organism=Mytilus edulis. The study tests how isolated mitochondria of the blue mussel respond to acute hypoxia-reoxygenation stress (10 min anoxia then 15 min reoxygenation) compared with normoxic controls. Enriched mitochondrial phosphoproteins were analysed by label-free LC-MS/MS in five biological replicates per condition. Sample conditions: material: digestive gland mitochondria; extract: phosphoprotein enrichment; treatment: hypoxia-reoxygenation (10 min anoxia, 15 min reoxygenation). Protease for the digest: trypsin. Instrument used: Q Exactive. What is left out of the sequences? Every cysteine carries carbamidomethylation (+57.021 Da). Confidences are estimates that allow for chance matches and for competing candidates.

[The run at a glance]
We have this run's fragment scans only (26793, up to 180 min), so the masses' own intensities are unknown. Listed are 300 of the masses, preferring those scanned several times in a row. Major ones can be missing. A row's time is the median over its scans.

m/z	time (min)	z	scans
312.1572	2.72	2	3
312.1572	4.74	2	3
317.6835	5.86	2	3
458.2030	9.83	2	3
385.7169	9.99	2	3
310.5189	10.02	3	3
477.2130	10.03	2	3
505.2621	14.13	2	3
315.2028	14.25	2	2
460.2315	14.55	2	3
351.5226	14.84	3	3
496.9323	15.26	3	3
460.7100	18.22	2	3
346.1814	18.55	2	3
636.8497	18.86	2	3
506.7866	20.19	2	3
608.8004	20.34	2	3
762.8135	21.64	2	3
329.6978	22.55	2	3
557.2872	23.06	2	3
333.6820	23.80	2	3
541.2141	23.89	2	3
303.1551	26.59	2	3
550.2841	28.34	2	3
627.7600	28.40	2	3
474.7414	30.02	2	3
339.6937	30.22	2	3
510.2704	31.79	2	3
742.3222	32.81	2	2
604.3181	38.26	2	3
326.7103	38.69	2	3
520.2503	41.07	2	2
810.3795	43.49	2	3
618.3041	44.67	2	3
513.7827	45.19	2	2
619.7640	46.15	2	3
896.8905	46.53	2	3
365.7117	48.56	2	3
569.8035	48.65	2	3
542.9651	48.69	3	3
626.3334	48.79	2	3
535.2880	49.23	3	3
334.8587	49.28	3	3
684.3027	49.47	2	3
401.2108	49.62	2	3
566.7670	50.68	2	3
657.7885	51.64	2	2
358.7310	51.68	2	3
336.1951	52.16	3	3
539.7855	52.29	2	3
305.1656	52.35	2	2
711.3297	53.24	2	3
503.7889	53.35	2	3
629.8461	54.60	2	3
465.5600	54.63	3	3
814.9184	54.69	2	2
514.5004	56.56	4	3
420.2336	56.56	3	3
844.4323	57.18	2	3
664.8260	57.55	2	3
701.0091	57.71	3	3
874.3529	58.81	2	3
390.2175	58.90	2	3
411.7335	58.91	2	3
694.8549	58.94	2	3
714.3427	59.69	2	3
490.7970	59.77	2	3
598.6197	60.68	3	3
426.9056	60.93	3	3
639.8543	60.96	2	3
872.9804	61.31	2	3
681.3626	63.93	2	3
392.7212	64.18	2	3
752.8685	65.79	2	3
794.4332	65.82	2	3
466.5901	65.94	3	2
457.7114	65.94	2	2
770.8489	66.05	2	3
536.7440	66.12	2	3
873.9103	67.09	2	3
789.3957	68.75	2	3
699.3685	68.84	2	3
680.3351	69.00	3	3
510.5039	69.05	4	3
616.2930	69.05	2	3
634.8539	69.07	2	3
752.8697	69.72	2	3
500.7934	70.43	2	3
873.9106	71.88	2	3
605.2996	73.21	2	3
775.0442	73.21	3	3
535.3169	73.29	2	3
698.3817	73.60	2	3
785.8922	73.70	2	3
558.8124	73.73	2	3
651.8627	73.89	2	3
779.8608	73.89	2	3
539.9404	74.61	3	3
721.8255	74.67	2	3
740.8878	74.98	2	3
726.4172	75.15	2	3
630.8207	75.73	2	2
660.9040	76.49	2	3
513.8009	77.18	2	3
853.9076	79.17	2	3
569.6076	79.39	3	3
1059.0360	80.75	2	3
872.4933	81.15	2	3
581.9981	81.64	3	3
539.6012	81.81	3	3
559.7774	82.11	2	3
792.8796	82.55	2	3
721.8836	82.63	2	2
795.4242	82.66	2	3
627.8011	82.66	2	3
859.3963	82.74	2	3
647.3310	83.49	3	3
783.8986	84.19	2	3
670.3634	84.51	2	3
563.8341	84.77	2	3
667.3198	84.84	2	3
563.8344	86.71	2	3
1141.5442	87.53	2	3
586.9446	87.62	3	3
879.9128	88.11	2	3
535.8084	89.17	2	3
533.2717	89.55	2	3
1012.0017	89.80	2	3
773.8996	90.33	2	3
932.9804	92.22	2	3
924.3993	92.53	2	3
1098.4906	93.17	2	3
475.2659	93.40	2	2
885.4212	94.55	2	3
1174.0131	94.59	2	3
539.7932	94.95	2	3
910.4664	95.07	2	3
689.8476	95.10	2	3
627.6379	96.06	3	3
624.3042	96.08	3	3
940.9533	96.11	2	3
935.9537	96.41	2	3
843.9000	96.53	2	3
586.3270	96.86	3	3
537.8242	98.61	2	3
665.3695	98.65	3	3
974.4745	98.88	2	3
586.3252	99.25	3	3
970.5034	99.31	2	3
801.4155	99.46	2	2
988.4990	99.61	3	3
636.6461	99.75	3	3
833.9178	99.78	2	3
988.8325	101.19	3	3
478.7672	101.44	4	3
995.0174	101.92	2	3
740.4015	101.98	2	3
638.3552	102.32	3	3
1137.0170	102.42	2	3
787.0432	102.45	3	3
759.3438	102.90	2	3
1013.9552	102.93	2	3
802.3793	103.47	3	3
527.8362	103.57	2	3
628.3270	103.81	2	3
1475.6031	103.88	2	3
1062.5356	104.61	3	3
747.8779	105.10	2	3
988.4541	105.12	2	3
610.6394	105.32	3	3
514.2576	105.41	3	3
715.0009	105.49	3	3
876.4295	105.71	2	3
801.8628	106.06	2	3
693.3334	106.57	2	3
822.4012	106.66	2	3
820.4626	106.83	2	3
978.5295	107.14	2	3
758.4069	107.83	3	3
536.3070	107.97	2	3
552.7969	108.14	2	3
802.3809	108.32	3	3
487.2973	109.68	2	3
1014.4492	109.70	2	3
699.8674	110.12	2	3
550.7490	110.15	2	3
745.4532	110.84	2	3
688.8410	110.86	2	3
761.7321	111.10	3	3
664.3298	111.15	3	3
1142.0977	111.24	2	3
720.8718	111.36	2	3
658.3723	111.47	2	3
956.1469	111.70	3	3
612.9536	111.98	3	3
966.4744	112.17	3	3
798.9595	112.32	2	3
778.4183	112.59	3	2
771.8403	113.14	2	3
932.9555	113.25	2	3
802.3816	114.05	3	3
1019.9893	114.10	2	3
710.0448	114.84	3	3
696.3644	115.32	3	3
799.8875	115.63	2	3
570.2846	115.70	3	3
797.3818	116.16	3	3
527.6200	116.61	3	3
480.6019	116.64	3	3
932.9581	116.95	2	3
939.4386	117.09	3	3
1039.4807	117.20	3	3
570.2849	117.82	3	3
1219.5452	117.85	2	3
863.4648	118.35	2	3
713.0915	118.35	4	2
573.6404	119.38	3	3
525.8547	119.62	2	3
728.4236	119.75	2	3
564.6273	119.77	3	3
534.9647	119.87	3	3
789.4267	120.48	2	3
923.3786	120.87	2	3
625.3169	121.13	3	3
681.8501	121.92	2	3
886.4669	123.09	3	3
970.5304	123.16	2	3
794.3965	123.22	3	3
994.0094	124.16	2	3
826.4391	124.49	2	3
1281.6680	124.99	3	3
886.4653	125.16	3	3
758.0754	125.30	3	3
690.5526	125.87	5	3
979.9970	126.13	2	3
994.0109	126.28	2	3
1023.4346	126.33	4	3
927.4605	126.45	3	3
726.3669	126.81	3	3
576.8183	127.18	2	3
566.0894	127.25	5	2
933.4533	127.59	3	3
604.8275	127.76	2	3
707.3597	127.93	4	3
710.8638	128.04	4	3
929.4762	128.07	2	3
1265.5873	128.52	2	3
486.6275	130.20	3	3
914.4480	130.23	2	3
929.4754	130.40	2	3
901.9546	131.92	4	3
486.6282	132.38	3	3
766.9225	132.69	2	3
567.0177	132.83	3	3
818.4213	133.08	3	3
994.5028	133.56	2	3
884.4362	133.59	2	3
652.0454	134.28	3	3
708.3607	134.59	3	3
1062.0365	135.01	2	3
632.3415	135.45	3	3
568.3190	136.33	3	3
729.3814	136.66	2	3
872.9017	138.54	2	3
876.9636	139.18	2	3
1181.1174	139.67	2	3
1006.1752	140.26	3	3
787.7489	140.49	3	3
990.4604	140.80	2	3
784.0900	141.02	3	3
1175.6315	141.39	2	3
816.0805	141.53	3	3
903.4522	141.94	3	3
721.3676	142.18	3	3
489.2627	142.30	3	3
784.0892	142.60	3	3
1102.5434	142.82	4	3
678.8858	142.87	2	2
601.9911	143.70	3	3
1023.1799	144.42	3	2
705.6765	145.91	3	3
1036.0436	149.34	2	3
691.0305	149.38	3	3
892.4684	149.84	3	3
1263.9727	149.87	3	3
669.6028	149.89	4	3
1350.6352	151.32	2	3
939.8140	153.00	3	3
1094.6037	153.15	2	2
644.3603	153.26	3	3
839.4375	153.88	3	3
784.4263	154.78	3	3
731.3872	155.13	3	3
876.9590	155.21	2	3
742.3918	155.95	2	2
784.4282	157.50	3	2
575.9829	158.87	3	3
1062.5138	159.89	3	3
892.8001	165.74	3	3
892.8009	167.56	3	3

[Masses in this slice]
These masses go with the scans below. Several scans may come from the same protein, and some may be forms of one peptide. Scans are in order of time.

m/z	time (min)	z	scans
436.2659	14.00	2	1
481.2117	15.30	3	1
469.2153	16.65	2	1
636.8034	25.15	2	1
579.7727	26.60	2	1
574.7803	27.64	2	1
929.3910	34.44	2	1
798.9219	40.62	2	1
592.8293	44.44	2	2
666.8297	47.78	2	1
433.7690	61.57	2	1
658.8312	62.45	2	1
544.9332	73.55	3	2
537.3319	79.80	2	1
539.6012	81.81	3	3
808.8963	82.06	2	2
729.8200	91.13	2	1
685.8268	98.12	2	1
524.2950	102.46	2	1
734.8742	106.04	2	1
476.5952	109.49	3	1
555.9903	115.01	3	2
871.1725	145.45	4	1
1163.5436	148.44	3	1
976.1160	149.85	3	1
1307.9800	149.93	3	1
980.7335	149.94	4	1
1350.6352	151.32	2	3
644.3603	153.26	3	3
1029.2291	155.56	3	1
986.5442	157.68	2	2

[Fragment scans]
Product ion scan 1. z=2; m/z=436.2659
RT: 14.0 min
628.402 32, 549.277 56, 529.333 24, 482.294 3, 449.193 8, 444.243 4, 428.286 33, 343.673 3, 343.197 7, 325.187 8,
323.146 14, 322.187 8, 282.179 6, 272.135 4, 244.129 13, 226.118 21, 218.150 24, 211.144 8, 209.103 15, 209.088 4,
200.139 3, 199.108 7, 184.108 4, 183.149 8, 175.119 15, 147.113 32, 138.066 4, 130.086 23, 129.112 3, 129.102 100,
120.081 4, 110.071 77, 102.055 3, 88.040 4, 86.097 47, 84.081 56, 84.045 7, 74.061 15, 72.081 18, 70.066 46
Explained peaks: 147.113 y1; 218.150 y2; 428.286 y4; 529.333 y5; 628.402 y6; 244.129 b2; 343.197 b3; 444.243 b4; 129.102 y1-H2O; 130.086 y1-NH3; 200.139 y2-H2O; 226.118 b2-H2O; 325.187 b3-H2O; 88.040 a1; 183.149 internal-PI-CO; 199.108 internal-TP; 211.144 internal-PI; 282.179 internal-PIA; 70.066 imm. P; 72.081 imm. V; 74.061 imm. T; 84.081 imm. K-NH3; 86.097 imm. L/I
Candidate: DKVTPIAK
Estimated probability: 99%
Protein: Cathepsin L1,Cysteine proteinase 3 (MEDL_65547, A0A8S3VG42)

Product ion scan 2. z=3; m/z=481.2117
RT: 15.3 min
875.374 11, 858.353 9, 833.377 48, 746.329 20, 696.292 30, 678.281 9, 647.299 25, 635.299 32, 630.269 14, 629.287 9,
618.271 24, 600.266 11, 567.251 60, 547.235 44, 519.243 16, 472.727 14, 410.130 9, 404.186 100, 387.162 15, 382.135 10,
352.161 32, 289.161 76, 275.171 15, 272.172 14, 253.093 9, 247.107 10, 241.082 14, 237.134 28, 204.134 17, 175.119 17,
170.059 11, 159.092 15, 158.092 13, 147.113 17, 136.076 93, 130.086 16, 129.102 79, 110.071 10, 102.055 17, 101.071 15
Explained peaks: 175.119 y1; 289.161 y3; 404.186 y4; 567.251 y5; 696.292 y6; 547.235 b5; 618.271 b6; 746.329 b7; 875.374 b8; 158.092 y1-NH3; 387.162 y4-NH3; 678.281 y6-H2O; 600.266 b6-H2O; 858.353 b8-NH3; 101.071 imm. Q; 102.055 imm. E; 136.076 imm. Y
Candidate: KSESDAQEYDGGR
Estimated probability: 99%
Protein: protein disulfide-isomerase (MEDL_3783, A0A8S3PWP0)
Probably mixed in: KWQDEAGK (2+, m/z 481.24): 147.113 y1; 204.134 y2; 275.171 y3; 519.243 y5; 647.299 y6; 833.377 y7

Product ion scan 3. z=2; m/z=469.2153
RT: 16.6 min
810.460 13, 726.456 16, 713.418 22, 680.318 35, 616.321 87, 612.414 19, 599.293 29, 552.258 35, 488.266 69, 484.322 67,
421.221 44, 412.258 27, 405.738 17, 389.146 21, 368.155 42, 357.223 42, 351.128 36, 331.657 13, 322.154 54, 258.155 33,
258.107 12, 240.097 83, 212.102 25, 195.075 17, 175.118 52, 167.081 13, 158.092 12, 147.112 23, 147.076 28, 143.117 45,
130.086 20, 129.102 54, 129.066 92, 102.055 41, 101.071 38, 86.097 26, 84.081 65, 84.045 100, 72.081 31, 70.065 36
Explained peaks: 175.118 y1; 322.154 y2; 421.221 y3; 552.258 y4; 680.318 y5; 258.107 b2; 158.092 y1-NH3; 258.155 y2-CH4SO; 357.223 y3-CH4SO; 488.266 y4-CH4SO; 616.321 y5-CH4SO; 240.097 b2-H2O; 368.155 b3-H2O; 102.055 a1; 72.081 imm. V; 84.045 imm. E-H2O; 101.071 imm. Q
Candidate: EQQMVM[+15.9949]R
Estimated probability: 99%
Protein: SEC61A (MEDL_19466, A0A8S3R770)

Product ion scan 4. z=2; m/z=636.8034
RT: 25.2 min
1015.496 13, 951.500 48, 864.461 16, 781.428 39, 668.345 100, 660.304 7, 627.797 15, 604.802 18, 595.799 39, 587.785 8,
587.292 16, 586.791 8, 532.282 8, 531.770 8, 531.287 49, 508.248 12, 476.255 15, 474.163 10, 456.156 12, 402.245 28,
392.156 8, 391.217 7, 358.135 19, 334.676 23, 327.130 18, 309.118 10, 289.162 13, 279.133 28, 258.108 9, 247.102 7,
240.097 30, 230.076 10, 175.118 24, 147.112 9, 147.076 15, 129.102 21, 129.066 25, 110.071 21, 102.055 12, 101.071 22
Explained peaks: 175.118 y1; 289.162 y2; 402.245 y3; 531.287 y4; 668.345 y5; 334.676 y5 2+; 781.428 y6; 391.217 y6 2+; 1015.496 y8; 508.248 y8 2+; 258.108 b2; 864.461 y7-CH4SO; 951.500 y8-CH4SO; 476.255 y8-CH4SO 2+; 240.097 b2-H2O; 327.130 b3-H2O; 474.163 b4-H2O; 102.055 a1; 604.802 prec-CH4SO 2+; 627.797 prec-H2O 2+; 101.071 imm. Q; 110.071 imm. H
Candidate: EQSM[+15.9949]IHELNR
Estimated probability: 99%
Protein: SEC61A (MEDL_19466, A0A8S3R770)

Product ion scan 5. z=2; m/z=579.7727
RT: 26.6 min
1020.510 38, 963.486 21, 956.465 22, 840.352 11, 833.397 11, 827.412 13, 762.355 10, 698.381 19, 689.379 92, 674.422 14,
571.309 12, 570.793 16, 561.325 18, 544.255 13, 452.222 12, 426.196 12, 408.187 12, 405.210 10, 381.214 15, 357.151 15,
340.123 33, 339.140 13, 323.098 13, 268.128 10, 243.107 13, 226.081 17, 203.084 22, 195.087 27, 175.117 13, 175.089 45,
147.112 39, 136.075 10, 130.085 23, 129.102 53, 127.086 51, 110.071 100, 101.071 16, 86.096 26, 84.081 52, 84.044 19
Explained peaks: 147.112 y1; 561.325 y5; 698.381 y6; 956.465 y8; 544.255 y9 2+; 203.084 b2; 840.352 b7; 129.102 y1-H2O; 130.085 y1-NH3; 405.210 y7-H2O 2+; 175.089 a2; 84.044 imm. E-H2O; 84.081 imm. K-NH3; 86.096 imm. L/I; 110.071 imm. H
Candidate: AMEEHLEATK
Estimated probability: 90%
Protein: mitogen-activated protein kinase kinase (MEDL_66956, A0A8S3VCR2)

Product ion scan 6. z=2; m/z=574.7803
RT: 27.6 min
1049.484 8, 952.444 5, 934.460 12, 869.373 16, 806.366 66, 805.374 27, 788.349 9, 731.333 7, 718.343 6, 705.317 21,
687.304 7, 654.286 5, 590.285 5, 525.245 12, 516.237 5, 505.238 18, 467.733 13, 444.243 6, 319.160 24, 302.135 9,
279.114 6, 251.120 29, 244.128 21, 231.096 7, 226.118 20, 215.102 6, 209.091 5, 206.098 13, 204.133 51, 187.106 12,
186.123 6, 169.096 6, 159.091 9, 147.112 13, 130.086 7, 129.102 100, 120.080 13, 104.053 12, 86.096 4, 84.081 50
Explained peaks: 147.112 y1; 204.133 y2; 319.160 y3; 505.238 y4; 705.317 y6; 806.366 y7; 934.460 y8; 467.733 y8 2+; 1049.484 y9; 525.245 y9 2+; 215.102 b2; 444.243 b4; 129.102 y1-H2O; 130.086 y1-NH3; 186.123 y2-H2O; 302.135 y3-NH3; 687.304 y6-H2O; 788.349 y7-H2O; 516.237 y9-H2O 2+; 187.106 a2; 231.096 internal-TE; 244.128 internal-DK; 84.081 imm. K-NH3; 159.091 imm. W
Candidate: VDKTEAWDGK
Estimated probability: 99%
Protein: protein disulfide-isomerase (MEDL_3783, A0A8S3PWP0)

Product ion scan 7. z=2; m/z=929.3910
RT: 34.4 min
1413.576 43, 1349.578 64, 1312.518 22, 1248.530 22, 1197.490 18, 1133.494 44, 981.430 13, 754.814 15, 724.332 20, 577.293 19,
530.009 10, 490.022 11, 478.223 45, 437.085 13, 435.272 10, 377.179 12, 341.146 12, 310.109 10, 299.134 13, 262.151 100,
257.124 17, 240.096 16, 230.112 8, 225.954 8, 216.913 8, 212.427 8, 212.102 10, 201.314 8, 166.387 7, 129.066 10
Explained peaks: 262.151 y2; 377.179 y3; 478.223 y4; 577.293 y5; 724.332 y6; 981.430 y8; 1197.490 y10; 1312.518 y11; 1413.576 y12; 1248.530 y11-CH4SO; 1349.578 y12-CH4SO; 299.134 b3-H2O; 212.102 internal-TQ-H2O; 230.112 internal-TQ; 257.124 internal-QQ
Candidate: STQQTDSEEQM[+15.9949]VTDSR
Estimated probability: 99%
Protein: COPS7 (MEDL_60565, A0A8S3UTK1)

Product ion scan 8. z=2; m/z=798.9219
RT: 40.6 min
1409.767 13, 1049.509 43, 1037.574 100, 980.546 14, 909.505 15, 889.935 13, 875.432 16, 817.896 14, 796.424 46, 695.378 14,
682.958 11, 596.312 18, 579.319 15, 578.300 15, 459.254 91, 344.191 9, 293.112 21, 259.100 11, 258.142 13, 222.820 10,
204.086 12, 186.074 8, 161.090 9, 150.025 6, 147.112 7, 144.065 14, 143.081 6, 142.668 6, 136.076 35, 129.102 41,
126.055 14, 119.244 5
Explained peaks: 147.112 y1; 459.254 y4; 596.312 y5; 695.378 y6; 796.424 y7; 909.505 y8; 980.546 y9; 1037.574 y10; 129.102 y1-H2O; 258.142 y2-NH3; 344.191 y3-H2O; 578.300 y5-H2O; 161.090 a2; 259.100 internal-SGGG
Candidate: STSGGGIGAITVHPSQK
Estimated probability: 99%
Protein: CFAP44 (MEDL_50272, A0A8S3U5G4)

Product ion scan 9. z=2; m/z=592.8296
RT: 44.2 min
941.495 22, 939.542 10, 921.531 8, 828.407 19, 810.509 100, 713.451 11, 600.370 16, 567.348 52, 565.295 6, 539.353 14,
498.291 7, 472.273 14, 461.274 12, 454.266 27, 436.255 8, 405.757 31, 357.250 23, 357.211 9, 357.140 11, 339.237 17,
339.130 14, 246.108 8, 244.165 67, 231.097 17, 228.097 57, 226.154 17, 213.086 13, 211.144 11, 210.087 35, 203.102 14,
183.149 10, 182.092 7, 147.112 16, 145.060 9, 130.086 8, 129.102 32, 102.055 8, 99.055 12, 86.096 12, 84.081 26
Explained peaks: 147.112 y1; 244.165 y2; 357.250 y3; 472.273 y4; 600.370 y5; 713.451 y6; 810.509 y7; 405.757 y7 2+; 939.542 y8; 145.060 b2; 246.108 b3; 828.407 b8; 941.495 b9; 129.102 y1-H2O; 130.086 y1-NH3; 226.154 y2-H2O; 339.237 y3-H2O; 454.266 y4-H2O; 921.531 y8-H2O; 461.274 y8-H2O 2+; 228.097 b3-H2O; 357.140 b4-H2O; 183.149 internal-PL-CO; 203.102 internal-TE-CO; 211.144 internal-PL; 213.086 internal-TE-H2O; 231.097 internal-TE; 357.211 internal-LKD; 567.348 internal-PLKDL; 84.081 imm. K-NH3; 86.096 imm. L/I; 102.055 imm. E
Candidate: GSTEPLKDLPK
Estimated probability: 99%
Protein: protein disulfide-isomerase (MEDL_3783, A0A8S3PWP0)

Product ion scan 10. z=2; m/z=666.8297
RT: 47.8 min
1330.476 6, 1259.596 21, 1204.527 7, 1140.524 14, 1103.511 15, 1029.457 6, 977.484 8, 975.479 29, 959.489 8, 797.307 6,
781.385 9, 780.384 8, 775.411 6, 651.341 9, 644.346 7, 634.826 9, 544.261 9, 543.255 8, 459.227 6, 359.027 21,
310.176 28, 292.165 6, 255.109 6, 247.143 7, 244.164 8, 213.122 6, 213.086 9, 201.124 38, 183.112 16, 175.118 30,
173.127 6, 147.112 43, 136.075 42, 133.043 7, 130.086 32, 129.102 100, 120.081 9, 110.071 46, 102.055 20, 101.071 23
Explained peaks: 147.112 y1; 310.176 y2; 292.165 b2; 797.307 b6; 129.102 y1-H2O; 130.086 y1-NH3; 959.489 b8-CH4SO; 634.826 prec-CH4SO 2+; 102.055 imm. E; 136.075 imm. Y
Candidate: KYDNEM[+15.9949]LLYK
Estimated probability: 90%
Protein: inositol-polyphosphate 5-phosphatase (MEDL_15374, A0A8S3QWF1)

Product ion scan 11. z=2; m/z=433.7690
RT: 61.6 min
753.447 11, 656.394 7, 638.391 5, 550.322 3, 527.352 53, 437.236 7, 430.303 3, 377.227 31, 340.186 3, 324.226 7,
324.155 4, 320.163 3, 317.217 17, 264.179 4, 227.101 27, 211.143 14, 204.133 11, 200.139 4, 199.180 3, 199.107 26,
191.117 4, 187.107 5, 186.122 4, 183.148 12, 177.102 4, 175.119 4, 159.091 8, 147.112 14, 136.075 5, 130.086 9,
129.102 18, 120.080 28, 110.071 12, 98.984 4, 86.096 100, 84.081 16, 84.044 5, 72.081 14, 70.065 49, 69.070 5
Explained peaks: 147.112 y1; 204.133 y2; 317.217 y3; 430.303 y4; 527.352 y5; 264.179 y5 2+; 656.394 y6; 753.447 y7; 377.227 y7 2+; 211.143 b2; 340.186 b3; 437.236 b4; 550.322 b5; 129.102 y1-H2O; 130.086 y1-NH3; 186.122 y2-H2O; 187.107 y2-NH3; 183.148 a2; 199.107 internal-PE-CO; 227.101 internal-PE; 324.155 internal-PEP; 324.226 internal-PIL; 70.065 imm. P; 84.044 imm. E-H2O; 84.081 imm. K-NH3; 86.096 imm. L/I
Candidate: IPEPILGK
Estimated probability: 99%
Protein: mitogen-activated protein kinase kinase (MEDL_66956, A0A8S3VCR2)

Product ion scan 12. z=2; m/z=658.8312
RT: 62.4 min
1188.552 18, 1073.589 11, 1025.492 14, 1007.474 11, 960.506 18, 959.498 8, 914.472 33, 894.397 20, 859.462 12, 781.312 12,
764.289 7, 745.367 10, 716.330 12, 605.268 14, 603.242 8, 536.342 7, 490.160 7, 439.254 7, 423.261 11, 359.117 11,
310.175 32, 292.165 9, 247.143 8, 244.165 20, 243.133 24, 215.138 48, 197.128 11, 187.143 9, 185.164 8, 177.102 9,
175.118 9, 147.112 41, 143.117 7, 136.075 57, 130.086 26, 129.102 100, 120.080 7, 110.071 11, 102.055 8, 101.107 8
Compared with scan 10, this peptide measures about 16.00 Da lighter. Recurring here: that scan's b2, y1 and y2. Moved by the same mass: scan 10's b6 to 781.312.
Explained peaks: 147.112 y1; 310.175 y2; 423.261 y3; 536.342 y4; 1025.492 y8; 1188.552 y9; 292.165 b2; 781.312 b6; 894.397 b7; 1007.474 b8; 129.102 y1-H2O; 130.086 y1-NH3; 764.289 b6-NH3; 101.107 a1; 359.117 internal-DNE; 490.160 internal-DNEM; 102.055 imm. E; 136.075 imm. Y
Candidate: KYDNEMLLYK
Estimated probability: 99%
Protein: inositol-polyphosphate 5-phosphatase (MEDL_15374, A0A8S3QWF1)

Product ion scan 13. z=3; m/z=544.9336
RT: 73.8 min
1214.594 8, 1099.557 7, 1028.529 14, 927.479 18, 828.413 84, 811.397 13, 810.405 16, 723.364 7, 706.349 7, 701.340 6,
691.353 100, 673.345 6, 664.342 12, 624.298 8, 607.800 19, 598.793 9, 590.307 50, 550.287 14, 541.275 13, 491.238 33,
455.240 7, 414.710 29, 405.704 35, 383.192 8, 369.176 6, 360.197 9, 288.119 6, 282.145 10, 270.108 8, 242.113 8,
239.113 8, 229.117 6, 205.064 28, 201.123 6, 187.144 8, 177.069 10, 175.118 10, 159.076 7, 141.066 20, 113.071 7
Explained peaks: 175.118 y1; 360.197 y3; 491.238 y4; 590.307 y5; 691.353 y6; 828.413 y7; 414.710 y7 2+; 927.479 y8; 1028.529 y9; 1099.557 y10; 550.287 y10 2+; 1214.594 y11; 607.800 y11 2+; 664.342 y12 2+; 205.064 b2; 673.345 y6-H2O; 810.405 y7-H2O; 405.704 y7-H2O 2+; 455.240 y8-H2O 2+; 598.793 y11-H2O 2+; 706.349 y13-NH3 2+; 141.066 b2-CH4SO; 242.113 b3-CH4SO; 177.069 a2; 159.076 internal-GT; 201.123 internal-TV; 229.117 internal-LD; 239.113 internal-HT; 270.108 internal-DAT-H2O; 288.119 internal-DAT
Candidate: M[+15.9949]GTLDATVHTVMANR
Estimated probability: 99%
Protein: protein disulfide-isomerase (MEDL_3783, A0A8S3PWP0)

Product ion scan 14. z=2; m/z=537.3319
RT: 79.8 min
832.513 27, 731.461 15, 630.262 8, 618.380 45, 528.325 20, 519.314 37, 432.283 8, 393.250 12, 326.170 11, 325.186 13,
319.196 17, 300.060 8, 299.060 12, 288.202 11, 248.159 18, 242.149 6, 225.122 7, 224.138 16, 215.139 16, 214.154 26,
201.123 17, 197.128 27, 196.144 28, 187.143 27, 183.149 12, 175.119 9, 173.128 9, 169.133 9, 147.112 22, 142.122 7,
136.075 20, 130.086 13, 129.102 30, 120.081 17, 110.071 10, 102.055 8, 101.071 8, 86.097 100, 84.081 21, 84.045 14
Explained peaks: 147.112 y1; 248.159 y2; 319.196 y3; 432.283 y4; 519.314 y5; 618.380 y6; 731.461 y7; 832.513 y8; 242.149 b2; 129.102 y1-H2O; 130.086 y1-NH3; 224.138 b2-H2O; 225.122 b2-NH3; 325.186 b3-H2O; 326.170 b3-NH3; 101.071 a1; 214.154 a2; 528.325 prec-H2O 2+; 173.128 internal-SL-CO; 187.143 internal-LT-CO; 197.128 internal-LT-H2O; 201.123 internal-SL; 215.139 internal-LT; 84.045 imm. Q-NH3; 84.081 imm. K-NH3; 86.097 imm. L/I
Candidate: QLTIVSLATK
Estimated probability: 99%
Protein: COPS7 (MEDL_60565, A0A8S3UTK1)

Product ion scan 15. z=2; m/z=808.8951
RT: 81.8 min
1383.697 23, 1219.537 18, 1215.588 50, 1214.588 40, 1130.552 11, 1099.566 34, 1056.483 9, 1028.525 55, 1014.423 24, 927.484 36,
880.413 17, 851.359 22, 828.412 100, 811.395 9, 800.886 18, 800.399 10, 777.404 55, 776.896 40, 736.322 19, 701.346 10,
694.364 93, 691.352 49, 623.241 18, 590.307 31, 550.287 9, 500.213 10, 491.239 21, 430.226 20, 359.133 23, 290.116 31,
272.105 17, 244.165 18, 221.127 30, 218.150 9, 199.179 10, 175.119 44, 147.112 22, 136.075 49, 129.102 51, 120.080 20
Compared with scan 13, the neutral mass is about 16.00 Da lighter. Recurring here: scan 13's y5, y6, y7, y8, y9, y10, y10 2+ and y11.
Explained peaks: 175.119 y1; 491.239 y4; 590.307 y5; 691.352 y6; 828.412 y7; 927.484 y8; 1028.525 y9; 1099.566 y10; 550.287 y10 2+; 1214.588 y11; 290.116 b3; 272.105 b3-H2O; 500.213 b5-H2O; 1215.588 y11 isotope
Candidate: MGTLDATVHTVMANR
Estimated probability: 99%
Protein: protein disulfide-isomerase (MEDL_3783, A0A8S3PWP0)

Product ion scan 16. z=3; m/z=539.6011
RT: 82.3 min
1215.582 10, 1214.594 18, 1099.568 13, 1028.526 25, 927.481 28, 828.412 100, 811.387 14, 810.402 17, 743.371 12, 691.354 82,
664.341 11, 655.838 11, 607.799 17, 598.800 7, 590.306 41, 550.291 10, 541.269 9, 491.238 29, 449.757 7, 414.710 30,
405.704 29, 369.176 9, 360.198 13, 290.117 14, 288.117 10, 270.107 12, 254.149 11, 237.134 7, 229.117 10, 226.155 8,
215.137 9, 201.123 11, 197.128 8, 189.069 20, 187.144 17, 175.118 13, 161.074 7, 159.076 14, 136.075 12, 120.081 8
Same neutral mass as scan 15, in a different charge state. Shared peaks include that scan's y5, y6, y7, y8, y9, y10, y10 2+ and y11.
Explained peaks: 175.118 y1; 360.198 y3; 491.238 y4; 590.306 y5; 691.354 y6; 828.412 y7; 414.710 y7 2+; 927.481 y8; 1028.526 y9; 1099.568 y10; 550.291 y10 2+; 1214.594 y11; 607.799 y11 2+; 664.341 y12 2+; 743.371 y14 2+; 189.069 b2; 290.117 b3; 810.402 y7-H2O; 811.387 y7-NH3; 405.704 y7-H2O 2+; 598.800 y11-H2O 2+; 161.074 a2; 159.076 internal-GT; 187.144 internal-TL-CO; 197.128 internal-TL-H2O; 201.123 internal-TV; 215.137 internal-TL; 229.117 internal-LD; 237.134 internal-VH; 270.107 internal-DAT-H2O; 288.117 internal-DAT
Candidate: MGTLDATVHTVMANR
Estimated probability: 99%
Protein: protein disulfide-isomerase (MEDL_3783, A0A8S3PWP0)

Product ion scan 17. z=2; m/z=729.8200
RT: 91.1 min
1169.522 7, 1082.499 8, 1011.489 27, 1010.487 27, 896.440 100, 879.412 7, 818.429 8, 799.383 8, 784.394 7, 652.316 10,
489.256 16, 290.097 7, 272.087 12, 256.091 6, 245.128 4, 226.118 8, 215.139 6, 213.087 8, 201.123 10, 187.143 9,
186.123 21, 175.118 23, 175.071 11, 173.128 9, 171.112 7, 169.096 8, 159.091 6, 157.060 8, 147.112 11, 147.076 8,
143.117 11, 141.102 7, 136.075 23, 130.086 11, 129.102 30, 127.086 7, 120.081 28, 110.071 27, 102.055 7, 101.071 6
Explained peaks: 175.118 y1; 489.256 y3; 652.316 y4; 799.383 y5; 896.440 y6; 1082.499 y8; 1169.522 y9; 175.071 b2; 290.097 b3; 879.412 y6-NH3; 157.060 b2-H2O; 272.087 b3-H2O; 147.076 a2; 213.087 internal-DP; 245.128 internal-PF; 101.071 imm. Q; 120.081 imm. F; 136.075 imm. Y; 159.091 imm. W
Candidate: SSDSADPFYWQR
Estimated probability: 99%
Protein: SEC61A (MEDL_19466, A0A8S3R770)

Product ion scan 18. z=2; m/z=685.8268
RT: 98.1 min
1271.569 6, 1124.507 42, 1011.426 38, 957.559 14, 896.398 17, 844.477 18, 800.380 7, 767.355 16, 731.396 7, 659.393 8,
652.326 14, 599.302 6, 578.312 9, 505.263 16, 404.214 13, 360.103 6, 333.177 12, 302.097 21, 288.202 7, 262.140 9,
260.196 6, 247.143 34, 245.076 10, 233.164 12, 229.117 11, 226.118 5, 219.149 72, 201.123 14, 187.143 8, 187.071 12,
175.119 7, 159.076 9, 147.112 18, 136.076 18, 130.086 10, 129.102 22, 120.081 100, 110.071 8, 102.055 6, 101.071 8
Explained peaks: 147.112 y1; 262.140 y2; 333.177 y3; 404.214 y4; 505.263 y5; 652.326 y6; 767.355 y7; 896.398 y8; 1011.426 y9; 1124.507 y10; 1271.569 y11; 247.143 b2; 129.102 y1-H2O; 130.086 y1-NH3; 219.149 a2; 159.076 internal-AD-CO; 187.071 internal-AD; 201.123 internal-LD-CO; 229.117 internal-LD; 245.076 internal-DE; 360.103 internal-DED; 102.055 imm. E; 120.081 imm. F
Candidate: VFLDEDFTAADK
Estimated probability: 99%
Protein: inositol-polyphosphate 5-phosphatase (MEDL_15374, A0A8S3QWF1)

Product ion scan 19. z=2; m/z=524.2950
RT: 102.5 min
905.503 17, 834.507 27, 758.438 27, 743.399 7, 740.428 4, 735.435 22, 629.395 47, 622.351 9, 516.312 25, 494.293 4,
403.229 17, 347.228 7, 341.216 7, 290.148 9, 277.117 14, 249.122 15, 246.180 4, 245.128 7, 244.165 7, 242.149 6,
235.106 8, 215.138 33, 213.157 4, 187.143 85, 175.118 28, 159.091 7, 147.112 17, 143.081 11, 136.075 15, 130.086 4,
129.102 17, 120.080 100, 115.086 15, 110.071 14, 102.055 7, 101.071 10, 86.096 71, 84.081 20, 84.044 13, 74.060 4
Explained peaks: 175.118 y1; 403.229 y3; 516.312 y4; 629.395 y5; 905.503 y7; 143.081 b2; 290.148 b3; 758.438 b7; 740.428 b7-H2O; 115.086 a2; 249.122 internal-FE-CO; 277.117 internal-FE; 84.044 imm. E-H2O; 86.096 imm. L/I; 102.055 imm. E; 120.080 imm. F
Candidate: AAFELLIDR
Estimated probability: 99%
Protein: Haloacid dehalogenase-like hydrolase domain-containing 5 (MEDL_32960, A0A8S3SHH3)
Probably mixed in: TLVIQFTVK (2+, m/z 524.82): 147.112 y1; 215.138 b2; 246.180 y2; 347.228 y3; 494.293 y4; 622.351 y5; 735.435 y6; 834.507 y7

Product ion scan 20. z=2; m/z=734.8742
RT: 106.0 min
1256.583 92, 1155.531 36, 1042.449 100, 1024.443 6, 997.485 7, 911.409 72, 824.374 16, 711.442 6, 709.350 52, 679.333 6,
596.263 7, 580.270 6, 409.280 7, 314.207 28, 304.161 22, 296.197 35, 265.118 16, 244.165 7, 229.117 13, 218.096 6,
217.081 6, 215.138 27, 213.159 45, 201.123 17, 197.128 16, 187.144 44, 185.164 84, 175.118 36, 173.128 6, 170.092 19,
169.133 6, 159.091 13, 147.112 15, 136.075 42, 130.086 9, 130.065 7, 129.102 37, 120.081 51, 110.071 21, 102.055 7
Explained peaks: 175.118 y1; 304.161 y2; 596.263 y4; 709.350 y5; 824.374 y6; 911.409 y7; 1042.449 y8; 1155.531 y9; 1256.583 y10; 213.159 b2; 314.207 b3; 1024.443 y8-H2O; 296.197 b3-H2O; 409.280 b4-H2O; 185.164 a2; 187.144 internal-IT-CO; 197.128 internal-IT-H2O; 201.123 internal-DL-CO; 215.138 internal-IT; 229.117 internal-DL; 102.055 imm. E; 136.075 imm. Y
Candidate: VITLMSDLYEER
Estimated probability: 99%
Protein: Nucleotide exchange factor SIL1 (MEDL_2372, A0A8S3PYT8)

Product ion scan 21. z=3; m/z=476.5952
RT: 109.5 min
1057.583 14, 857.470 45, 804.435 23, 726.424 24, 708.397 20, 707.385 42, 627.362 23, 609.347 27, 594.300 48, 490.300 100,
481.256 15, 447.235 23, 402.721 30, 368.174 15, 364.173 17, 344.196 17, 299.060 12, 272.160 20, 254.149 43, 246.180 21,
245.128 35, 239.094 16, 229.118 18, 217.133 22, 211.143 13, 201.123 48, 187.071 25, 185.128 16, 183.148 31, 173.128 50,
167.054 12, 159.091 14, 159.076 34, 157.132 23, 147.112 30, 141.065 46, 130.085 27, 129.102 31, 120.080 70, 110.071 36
Explained peaks: 147.112 y1; 246.180 y2; 490.300 y4; 627.362 y5; 726.424 y6; 857.470 y7; 1057.583 y9; 187.071 b2; 129.102 y1-H2O; 130.085 y1-NH3; 159.076 a2; 272.160 a3; 157.132 internal-LA-CO; 173.128 internal-SL-CO; 185.128 internal-LA; 201.123 internal-SL; 229.118 internal-DL; 344.196 internal-PFV; 368.174 internal-MVH; 481.256 internal-LMVH; 110.071 imm. H; 120.080 imm. F
Candidate: ADLASLMVHPFVK
Estimated probability: 99%
Protein: mitogen-activated protein kinase kinase (MEDL_66956, A0A8S3VCR2)
Probably mixed in: FPLFGGWK (2+, m/z 476.26): 245.128 b2; 447.235 y4; 594.300 y5; 707.385 y6; 804.435 y7

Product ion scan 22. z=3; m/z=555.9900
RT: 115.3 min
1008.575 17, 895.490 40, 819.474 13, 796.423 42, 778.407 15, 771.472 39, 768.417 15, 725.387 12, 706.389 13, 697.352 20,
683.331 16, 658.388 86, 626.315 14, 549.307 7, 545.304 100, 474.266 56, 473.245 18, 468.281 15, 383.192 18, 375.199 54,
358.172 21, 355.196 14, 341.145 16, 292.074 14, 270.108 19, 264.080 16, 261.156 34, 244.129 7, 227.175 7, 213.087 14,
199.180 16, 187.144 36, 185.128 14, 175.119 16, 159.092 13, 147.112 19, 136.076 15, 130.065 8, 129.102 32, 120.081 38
Explained peaks: 147.112 y1; 261.156 y2; 227.175 b2; 129.102 y1-H2O; 244.129 y2-NH3; 768.417 y14-NH3 2+; 549.307 b5-NH3; 199.180 a2
Candidate: IIPNQEGPITIKTNK
Estimated probability: 35%
Close rivals: something unlisted [65%]

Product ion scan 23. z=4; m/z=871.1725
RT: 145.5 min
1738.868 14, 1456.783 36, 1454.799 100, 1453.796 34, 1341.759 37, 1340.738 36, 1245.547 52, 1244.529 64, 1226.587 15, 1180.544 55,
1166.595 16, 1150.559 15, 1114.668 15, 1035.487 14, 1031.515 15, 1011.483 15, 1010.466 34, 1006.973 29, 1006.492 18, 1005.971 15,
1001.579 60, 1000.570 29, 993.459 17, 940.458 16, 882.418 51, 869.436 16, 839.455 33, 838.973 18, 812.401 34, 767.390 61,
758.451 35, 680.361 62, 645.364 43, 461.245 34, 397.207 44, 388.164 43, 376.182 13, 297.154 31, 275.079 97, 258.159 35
Explained peaks: 397.207 y3; 680.361 y6; 767.390 y7; 882.418 y8; 1010.466 y9; 1244.529 y11; 275.079 b2; 388.164 b3; 1226.587 b10; 812.401 b13 2+; 1738.868 b14; 1005.971 b17 2+; 993.459 y9-NH3; 1180.544 y11-CH4SO; 940.458 b16-NH3 2+; 376.182 internal-IFD
Candidate: NCIFDLVNIHLFHDASNIISM[+15.9949]QDSPSVYSK via the M+1 peak
Estimated probability: 90%
Protein: inositol-polyphosphate 5-phosphatase (MEDL_15374, A0A8S3QWF1)

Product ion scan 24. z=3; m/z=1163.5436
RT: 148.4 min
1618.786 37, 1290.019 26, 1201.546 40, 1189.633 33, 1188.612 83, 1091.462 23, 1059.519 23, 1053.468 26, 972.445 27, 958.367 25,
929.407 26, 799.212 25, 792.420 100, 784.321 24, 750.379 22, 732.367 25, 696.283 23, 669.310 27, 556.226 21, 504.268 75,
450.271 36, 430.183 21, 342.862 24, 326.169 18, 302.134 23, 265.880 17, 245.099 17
Explained peaks: 504.268 y4; 732.367 y6; 1188.612 y10; 1618.786 y14; 302.134 b3; 1201.546 b11; 972.445 y17-H2O 2+; 326.169 internal-PVE; 556.226 internal-PVEDD; 669.310 internal-PVEDDI
Candidate: TEAWDGKDGQLPVEDDIDLSDVELDDLKDEL via the M+1 peak
Estimated probability: 60%
Close rivals: something unlisted [40%]
Protein: protein disulfide-isomerase (MEDL_3783, A0A8S3PWP0), if the peptide is right

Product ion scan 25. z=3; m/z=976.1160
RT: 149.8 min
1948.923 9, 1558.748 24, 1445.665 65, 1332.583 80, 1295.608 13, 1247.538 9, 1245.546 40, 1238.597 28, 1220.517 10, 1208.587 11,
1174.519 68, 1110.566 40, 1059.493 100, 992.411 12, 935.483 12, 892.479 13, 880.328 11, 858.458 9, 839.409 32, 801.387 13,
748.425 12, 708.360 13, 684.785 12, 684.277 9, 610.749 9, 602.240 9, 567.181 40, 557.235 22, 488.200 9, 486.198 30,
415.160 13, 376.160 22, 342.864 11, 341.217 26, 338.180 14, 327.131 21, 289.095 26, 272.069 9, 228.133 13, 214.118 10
Explained peaks: 338.180 y2; 708.360 y5; 839.409 y6; 1059.493 y8; 1174.519 y9; 1245.546 y10; 1332.583 y11; 1445.665 y12; 1558.748 y13; 289.095 b2; 567.181 b4; 992.411 b8; 1220.517 b10; 272.069 b2-NH3; 228.133 internal-LN; 327.131 internal-DPN; 376.160 internal-NNF
Candidate: CQYDPNTLNNFILSADGYMQEIYR via the M+1 peak
Estimated probability: 98%
Protein: SRCR domain-containing protein (MEDL_61349, A0A8S3UZ69)

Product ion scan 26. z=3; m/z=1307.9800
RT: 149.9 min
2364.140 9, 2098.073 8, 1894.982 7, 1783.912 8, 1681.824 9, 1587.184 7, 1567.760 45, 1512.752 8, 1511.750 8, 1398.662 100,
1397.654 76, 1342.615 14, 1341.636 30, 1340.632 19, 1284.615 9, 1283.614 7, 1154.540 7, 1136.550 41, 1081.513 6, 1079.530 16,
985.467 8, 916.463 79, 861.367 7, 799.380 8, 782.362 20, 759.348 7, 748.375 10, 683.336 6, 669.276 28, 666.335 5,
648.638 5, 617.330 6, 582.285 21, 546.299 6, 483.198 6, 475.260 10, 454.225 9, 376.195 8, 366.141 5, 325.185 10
Explained peaks: 376.195 y3; 475.260 y4; 546.299 y5; 617.330 y6; 748.375 y7; 916.463 y9; 1079.530 y10; 1136.550 y11; 1283.614 y12; 1340.632 y13; 1397.654 y14; 1567.760 y16; 799.380 b6; 985.467 b7; 483.198 b4-NH3; 669.276 b5-NH3; 782.362 b6-NH3; 325.185 internal-PNL; 454.225 internal-PNLE; 582.285 internal-PNLEQ; 683.336 internal-PNLEQT; 1284.615 y12 isotope; 1341.636 y13 isotope; 1398.662 y14 isotope
Candidate: QQWGWLWTEAAAQPNLEQTLGIGGFGYPAMAAVNSR via the M+3 peak
Estimated probability: 80%
Close rivals: QQWGWLWTEAAAQPN[+0.9840]LEQTLGIGGFGYPAMAAVNSR via the M+2 peak [5%]; something unlisted [15%]
A deamidated peptide is hard to tell from a heavier isotope of the unmodified one.
Protein: protein disulfide-isomerase (MEDL_3783, A0A8S3PWP0)

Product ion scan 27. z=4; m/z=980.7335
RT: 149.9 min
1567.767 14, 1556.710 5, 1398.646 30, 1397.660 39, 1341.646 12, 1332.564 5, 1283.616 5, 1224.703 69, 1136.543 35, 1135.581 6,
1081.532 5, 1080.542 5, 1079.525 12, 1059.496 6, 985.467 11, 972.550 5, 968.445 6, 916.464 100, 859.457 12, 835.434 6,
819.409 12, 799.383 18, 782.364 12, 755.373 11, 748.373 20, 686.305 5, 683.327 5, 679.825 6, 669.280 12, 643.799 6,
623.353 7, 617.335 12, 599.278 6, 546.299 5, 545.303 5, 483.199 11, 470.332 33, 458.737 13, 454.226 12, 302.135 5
Explained peaks: 546.299 y5; 617.335 y6; 748.373 y7; 819.409 y8; 916.464 y9; 458.737 y9 2+; 1079.525 y10; 1136.543 y11; 1283.616 y12; 1397.660 y14; 1567.767 y16; 686.305 b5; 799.383 b6; 985.467 b7; 1556.710 b13; 483.199 b4-NH3; 669.280 b5-NH3; 782.364 b6-NH3; 968.445 b7-NH3; 302.135 internal-TEA; 454.226 internal-PNLE
Candidate: QQWGWLWTEAAAQPNLEQTLGIGGFGYPAMAAVNSR via the M+1 peak
Estimated probability: 85%
Close rivals: something unlisted [15%]
Protein: protein disulfide-isomerase (MEDL_3783, A0A8S3PWP0)

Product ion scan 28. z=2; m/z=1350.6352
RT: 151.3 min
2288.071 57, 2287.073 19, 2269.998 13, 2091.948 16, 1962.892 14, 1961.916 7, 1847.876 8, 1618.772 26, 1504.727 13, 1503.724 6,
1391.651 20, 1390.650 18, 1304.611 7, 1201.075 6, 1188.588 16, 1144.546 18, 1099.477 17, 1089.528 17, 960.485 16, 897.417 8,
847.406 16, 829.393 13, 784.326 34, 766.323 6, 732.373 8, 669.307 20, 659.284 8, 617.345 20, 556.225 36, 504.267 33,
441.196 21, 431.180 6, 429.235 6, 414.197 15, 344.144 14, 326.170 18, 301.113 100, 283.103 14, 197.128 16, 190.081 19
Explained peaks: 504.267 y4; 617.345 y5; 732.373 y6; 847.406 y7; 960.485 y8; 1089.528 y9; 1188.588 y10; 1390.650 y12; 1503.724 y13; 1618.772 y14; 1961.916 y17; 2287.073 y20; 301.113 b3; 414.197 b4; 829.393 y7-H2O; 283.103 b3-H2O; 197.128 internal-PV; 326.170 internal-PVE; 344.144 internal-VED; 429.235 internal-IDLS; 441.196 internal-PVED; 556.225 internal-PVEDD; 669.307 internal-PVEDDI; 1391.651 y12 isotope
Candidate: DGQLPVEDDIDLSDVELDDLKDEL
Estimated probability: 99%
Protein: protein disulfide-isomerase (MEDL_3783, A0A8S3PWP0)

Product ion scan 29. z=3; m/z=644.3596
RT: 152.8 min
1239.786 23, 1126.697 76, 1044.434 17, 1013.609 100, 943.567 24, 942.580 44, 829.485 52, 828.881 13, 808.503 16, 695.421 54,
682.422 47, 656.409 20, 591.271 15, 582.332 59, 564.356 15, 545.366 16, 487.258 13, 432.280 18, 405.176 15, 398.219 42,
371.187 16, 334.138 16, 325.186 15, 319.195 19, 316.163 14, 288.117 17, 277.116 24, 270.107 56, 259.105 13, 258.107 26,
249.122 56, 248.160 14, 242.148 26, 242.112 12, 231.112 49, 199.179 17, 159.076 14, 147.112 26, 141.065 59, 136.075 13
Explained peaks: 147.112 y1; 248.160 y2; 319.195 y3; 432.280 y4; 545.366 y5; 682.422 y6; 829.485 y7; 942.580 y8; 1013.609 y9; 1126.697 y10; 1239.786 y11; 159.076 b2; 288.117 b3; 141.065 b2-H2O; 270.107 b3-H2O; 242.148 internal-GAI; 249.122 internal-EF-CO; 258.107 internal-EGA; 259.105 internal-EF-H2O; 277.116 internal-EF; 334.138 internal-FEG; 398.219 internal-LFH; 405.176 internal-FEGA
Candidate: GTEFEGAIIALFHLIATK
Estimated probability: 99%
Protein: SEC61A (MEDL_19466, A0A8S3R770)

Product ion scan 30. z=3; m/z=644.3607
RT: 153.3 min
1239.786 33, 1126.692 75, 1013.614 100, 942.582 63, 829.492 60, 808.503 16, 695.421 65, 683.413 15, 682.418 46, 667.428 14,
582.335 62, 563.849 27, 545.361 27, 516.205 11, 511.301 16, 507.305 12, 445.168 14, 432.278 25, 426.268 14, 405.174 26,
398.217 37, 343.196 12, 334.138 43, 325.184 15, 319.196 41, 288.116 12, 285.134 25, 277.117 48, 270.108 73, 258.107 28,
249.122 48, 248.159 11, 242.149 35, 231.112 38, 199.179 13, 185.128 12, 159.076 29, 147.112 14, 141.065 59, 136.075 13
Same precursor as scan 29. Shared peaks include that scan's y4, y5, y6, y7, y8, y9, y10 and y11.
Explained peaks: 147.112 y1; 248.159 y2; 319.196 y3; 432.278 y4; 545.361 y5; 682.418 y6; 829.492 y7; 942.582 y8; 1013.614 y9; 507.305 y9 2+; 1126.692 y10; 563.849 y10 2+; 1239.786 y11; 159.076 b2; 288.116 b3; 141.065 b2-H2O; 270.108 b3-H2O; 185.128 internal-AI; 242.149 internal-GAI; 249.122 internal-EF-CO; 258.107 internal-EGA; 277.117 internal-EF; 285.134 internal-FH; 334.138 internal-FEG; 398.217 internal-LFH; 405.174 internal-FEGA; 511.301 internal-LFHL
Candidate: GTEFEGAIIALFHLIATK
Estimated probability: 99%
Protein: SEC61A (MEDL_19466, A0A8S3R770)

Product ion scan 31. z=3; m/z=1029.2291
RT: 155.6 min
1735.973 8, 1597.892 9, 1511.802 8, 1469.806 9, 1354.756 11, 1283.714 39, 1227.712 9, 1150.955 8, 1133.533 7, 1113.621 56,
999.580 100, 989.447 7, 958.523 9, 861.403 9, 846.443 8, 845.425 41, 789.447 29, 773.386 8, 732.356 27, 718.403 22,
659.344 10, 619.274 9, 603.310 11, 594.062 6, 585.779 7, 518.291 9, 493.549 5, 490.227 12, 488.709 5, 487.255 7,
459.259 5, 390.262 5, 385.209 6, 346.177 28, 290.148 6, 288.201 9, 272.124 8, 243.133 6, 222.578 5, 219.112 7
Explained peaks: -
Candidate: unknown

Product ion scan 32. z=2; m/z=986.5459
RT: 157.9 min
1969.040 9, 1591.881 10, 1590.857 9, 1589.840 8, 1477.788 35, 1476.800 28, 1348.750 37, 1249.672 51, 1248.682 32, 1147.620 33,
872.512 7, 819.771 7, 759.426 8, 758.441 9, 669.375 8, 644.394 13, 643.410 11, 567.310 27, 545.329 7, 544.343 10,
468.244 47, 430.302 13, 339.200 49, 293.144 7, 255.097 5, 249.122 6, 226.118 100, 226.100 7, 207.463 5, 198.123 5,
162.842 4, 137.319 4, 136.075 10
Explained peaks: -
Candidate: no peptide assigned

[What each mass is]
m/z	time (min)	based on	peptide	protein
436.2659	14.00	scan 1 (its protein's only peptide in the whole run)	DKVTPIAK	Cathepsin L1,Cysteine proteinase 3 (A0A8S3VG42) (rests on one peptide)
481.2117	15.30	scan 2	KSESDAQEYDGGR	protein disulfide-isomerase (A0A8S3PWP0)
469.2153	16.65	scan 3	EQQMVM[+15.9949]R	SEC61A (A0A8S3R770)
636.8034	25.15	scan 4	EQSM[+15.9949]IHELNR	SEC61A (A0A8S3R770)
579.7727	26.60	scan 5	AMEEHLEATK	mitogen-activated protein kinase kinase (A0A8S3VCR2)
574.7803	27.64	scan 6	VDKTEAWDGK	protein disulfide-isomerase (A0A8S3PWP0)
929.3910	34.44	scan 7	STQQTDSEEQM[+15.9949]VTDSR	COPS7 (A0A8S3UTK1)
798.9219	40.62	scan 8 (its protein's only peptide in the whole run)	STSGGGIGAITVHPSQK	CFAP44 (A0A8S3U5G4) (rests on one peptide)
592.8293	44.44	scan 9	GSTEPLKDLPK	protein disulfide-isomerase (A0A8S3PWP0)
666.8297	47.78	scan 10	KYDNEM[+15.9949]LLYK	inositol-polyphosphate 5-phosphatase (A0A8S3QWF1)
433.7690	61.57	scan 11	IPEPILGK	mitogen-activated protein kinase kinase (A0A8S3VCR2)
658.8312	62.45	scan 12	KYDNEMLLYK	inositol-polyphosphate 5-phosphatase (A0A8S3QWF1)
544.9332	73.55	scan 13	M[+15.9949]GTLDATVHTVMANR	protein disulfide-isomerase (A0A8S3PWP0)
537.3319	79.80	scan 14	QLTIVSLATK	COPS7 (A0A8S3UTK1)
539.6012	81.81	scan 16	MGTLDATVHTVMANR	protein disulfide-isomerase (A0A8S3PWP0)
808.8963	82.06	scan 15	MGTLDATVHTVMANR	protein disulfide-isomerase (A0A8S3PWP0)
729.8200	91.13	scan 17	SSDSADPFYWQR	SEC61A (A0A8S3R770)
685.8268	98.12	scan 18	VFLDEDFTAADK	inositol-polyphosphate 5-phosphatase (A0A8S3QWF1)
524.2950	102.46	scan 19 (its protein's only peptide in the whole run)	AAFELLIDR	Haloacid dehalogenase-like hydrolase domain-containing 5 (A0A8S3SHH3) (rests on one peptide)
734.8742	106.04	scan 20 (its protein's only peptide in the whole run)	VITLMSDLYEER	Nucleotide exchange factor SIL1 (A0A8S3PYT8) (rests on one peptide)
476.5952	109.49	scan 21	ADLASLMVHPFVK	mitogen-activated protein kinase kinase (A0A8S3VCR2)
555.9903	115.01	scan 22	IIPNQEGPITIKTNK (only a guess)	-
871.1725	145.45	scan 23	NCIFDLVNIHLFHDASNIISM[+15.9949]QDSPSVYSK via the M+1 peak	inositol-polyphosphate 5-phosphatase (A0A8S3QWF1)
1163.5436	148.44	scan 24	TEAWDGKDGQLPVEDDIDLSDVELDDLKDEL via the M+1 peak (uncertain)	protein disulfide-isomerase (A0A8S3PWP0), if the peptide is right
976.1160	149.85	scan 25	CQYDPNTLNNFILSADGYMQEIYR via the M+1 peak	SRCR domain-containing protein (A0A8S3UZ69)
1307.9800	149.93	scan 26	QQWGWLWTEAAAQPNLEQTLGIGGFGYPAMAAVNSR via the M+3 peak (uncertain)	protein disulfide-isomerase (A0A8S3PWP0)
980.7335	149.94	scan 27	QQWGWLWTEAAAQPNLEQTLGIGGFGYPAMAAVNSR via the M+1 peak	protein disulfide-isomerase (A0A8S3PWP0)
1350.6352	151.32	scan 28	DGQLPVEDDIDLSDVELDDLKDEL	protein disulfide-isomerase (A0A8S3PWP0)
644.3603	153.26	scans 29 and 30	GTEFEGAIIALFHLIATK	SEC61A (A0A8S3R770)
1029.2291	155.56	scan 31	unknown	-
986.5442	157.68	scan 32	unknown	-

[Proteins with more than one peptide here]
- Scans 2, 6, 9, 13, 15, 16, 26, 27 and 28: 6 peptides of protein disulfide-isomerase (MEDL_3783, A0A8S3PWP0). These scans cover residues 70-84, 101-113, 187-222 and 250-294 of its 294 residues. Scan 24 may belong here too.
- Scans 3, 4, 17, 29 and 30: 4 peptides of SEC61A (MEDL_19466, A0A8S3R770). These scans cover residues 55-66, 206-223, 396-402 and 406-415 of its 476 residues.
- Scans 5, 11 and 21: 3 peptides of mitogen-activated protein kinase kinase (MEDL_66956, A0A8S3VCR2). These scans cover residues 180-187, 298-307 and 376-388 of its 435 residues.
- Scans 7 and 14: 2 peptides of COPS7 (MEDL_60565, A0A8S3UTK1). These scans cover residues 96-105 and 205-220 of its 248 residues.
- Scans 10, 12, 18 and 23: 3 peptides of inositol-polyphosphate 5-phosphatase (MEDL_15374, A0A8S3QWF1). These scans cover residues 85-96, 224-253 and 352-361 of its 683 residues.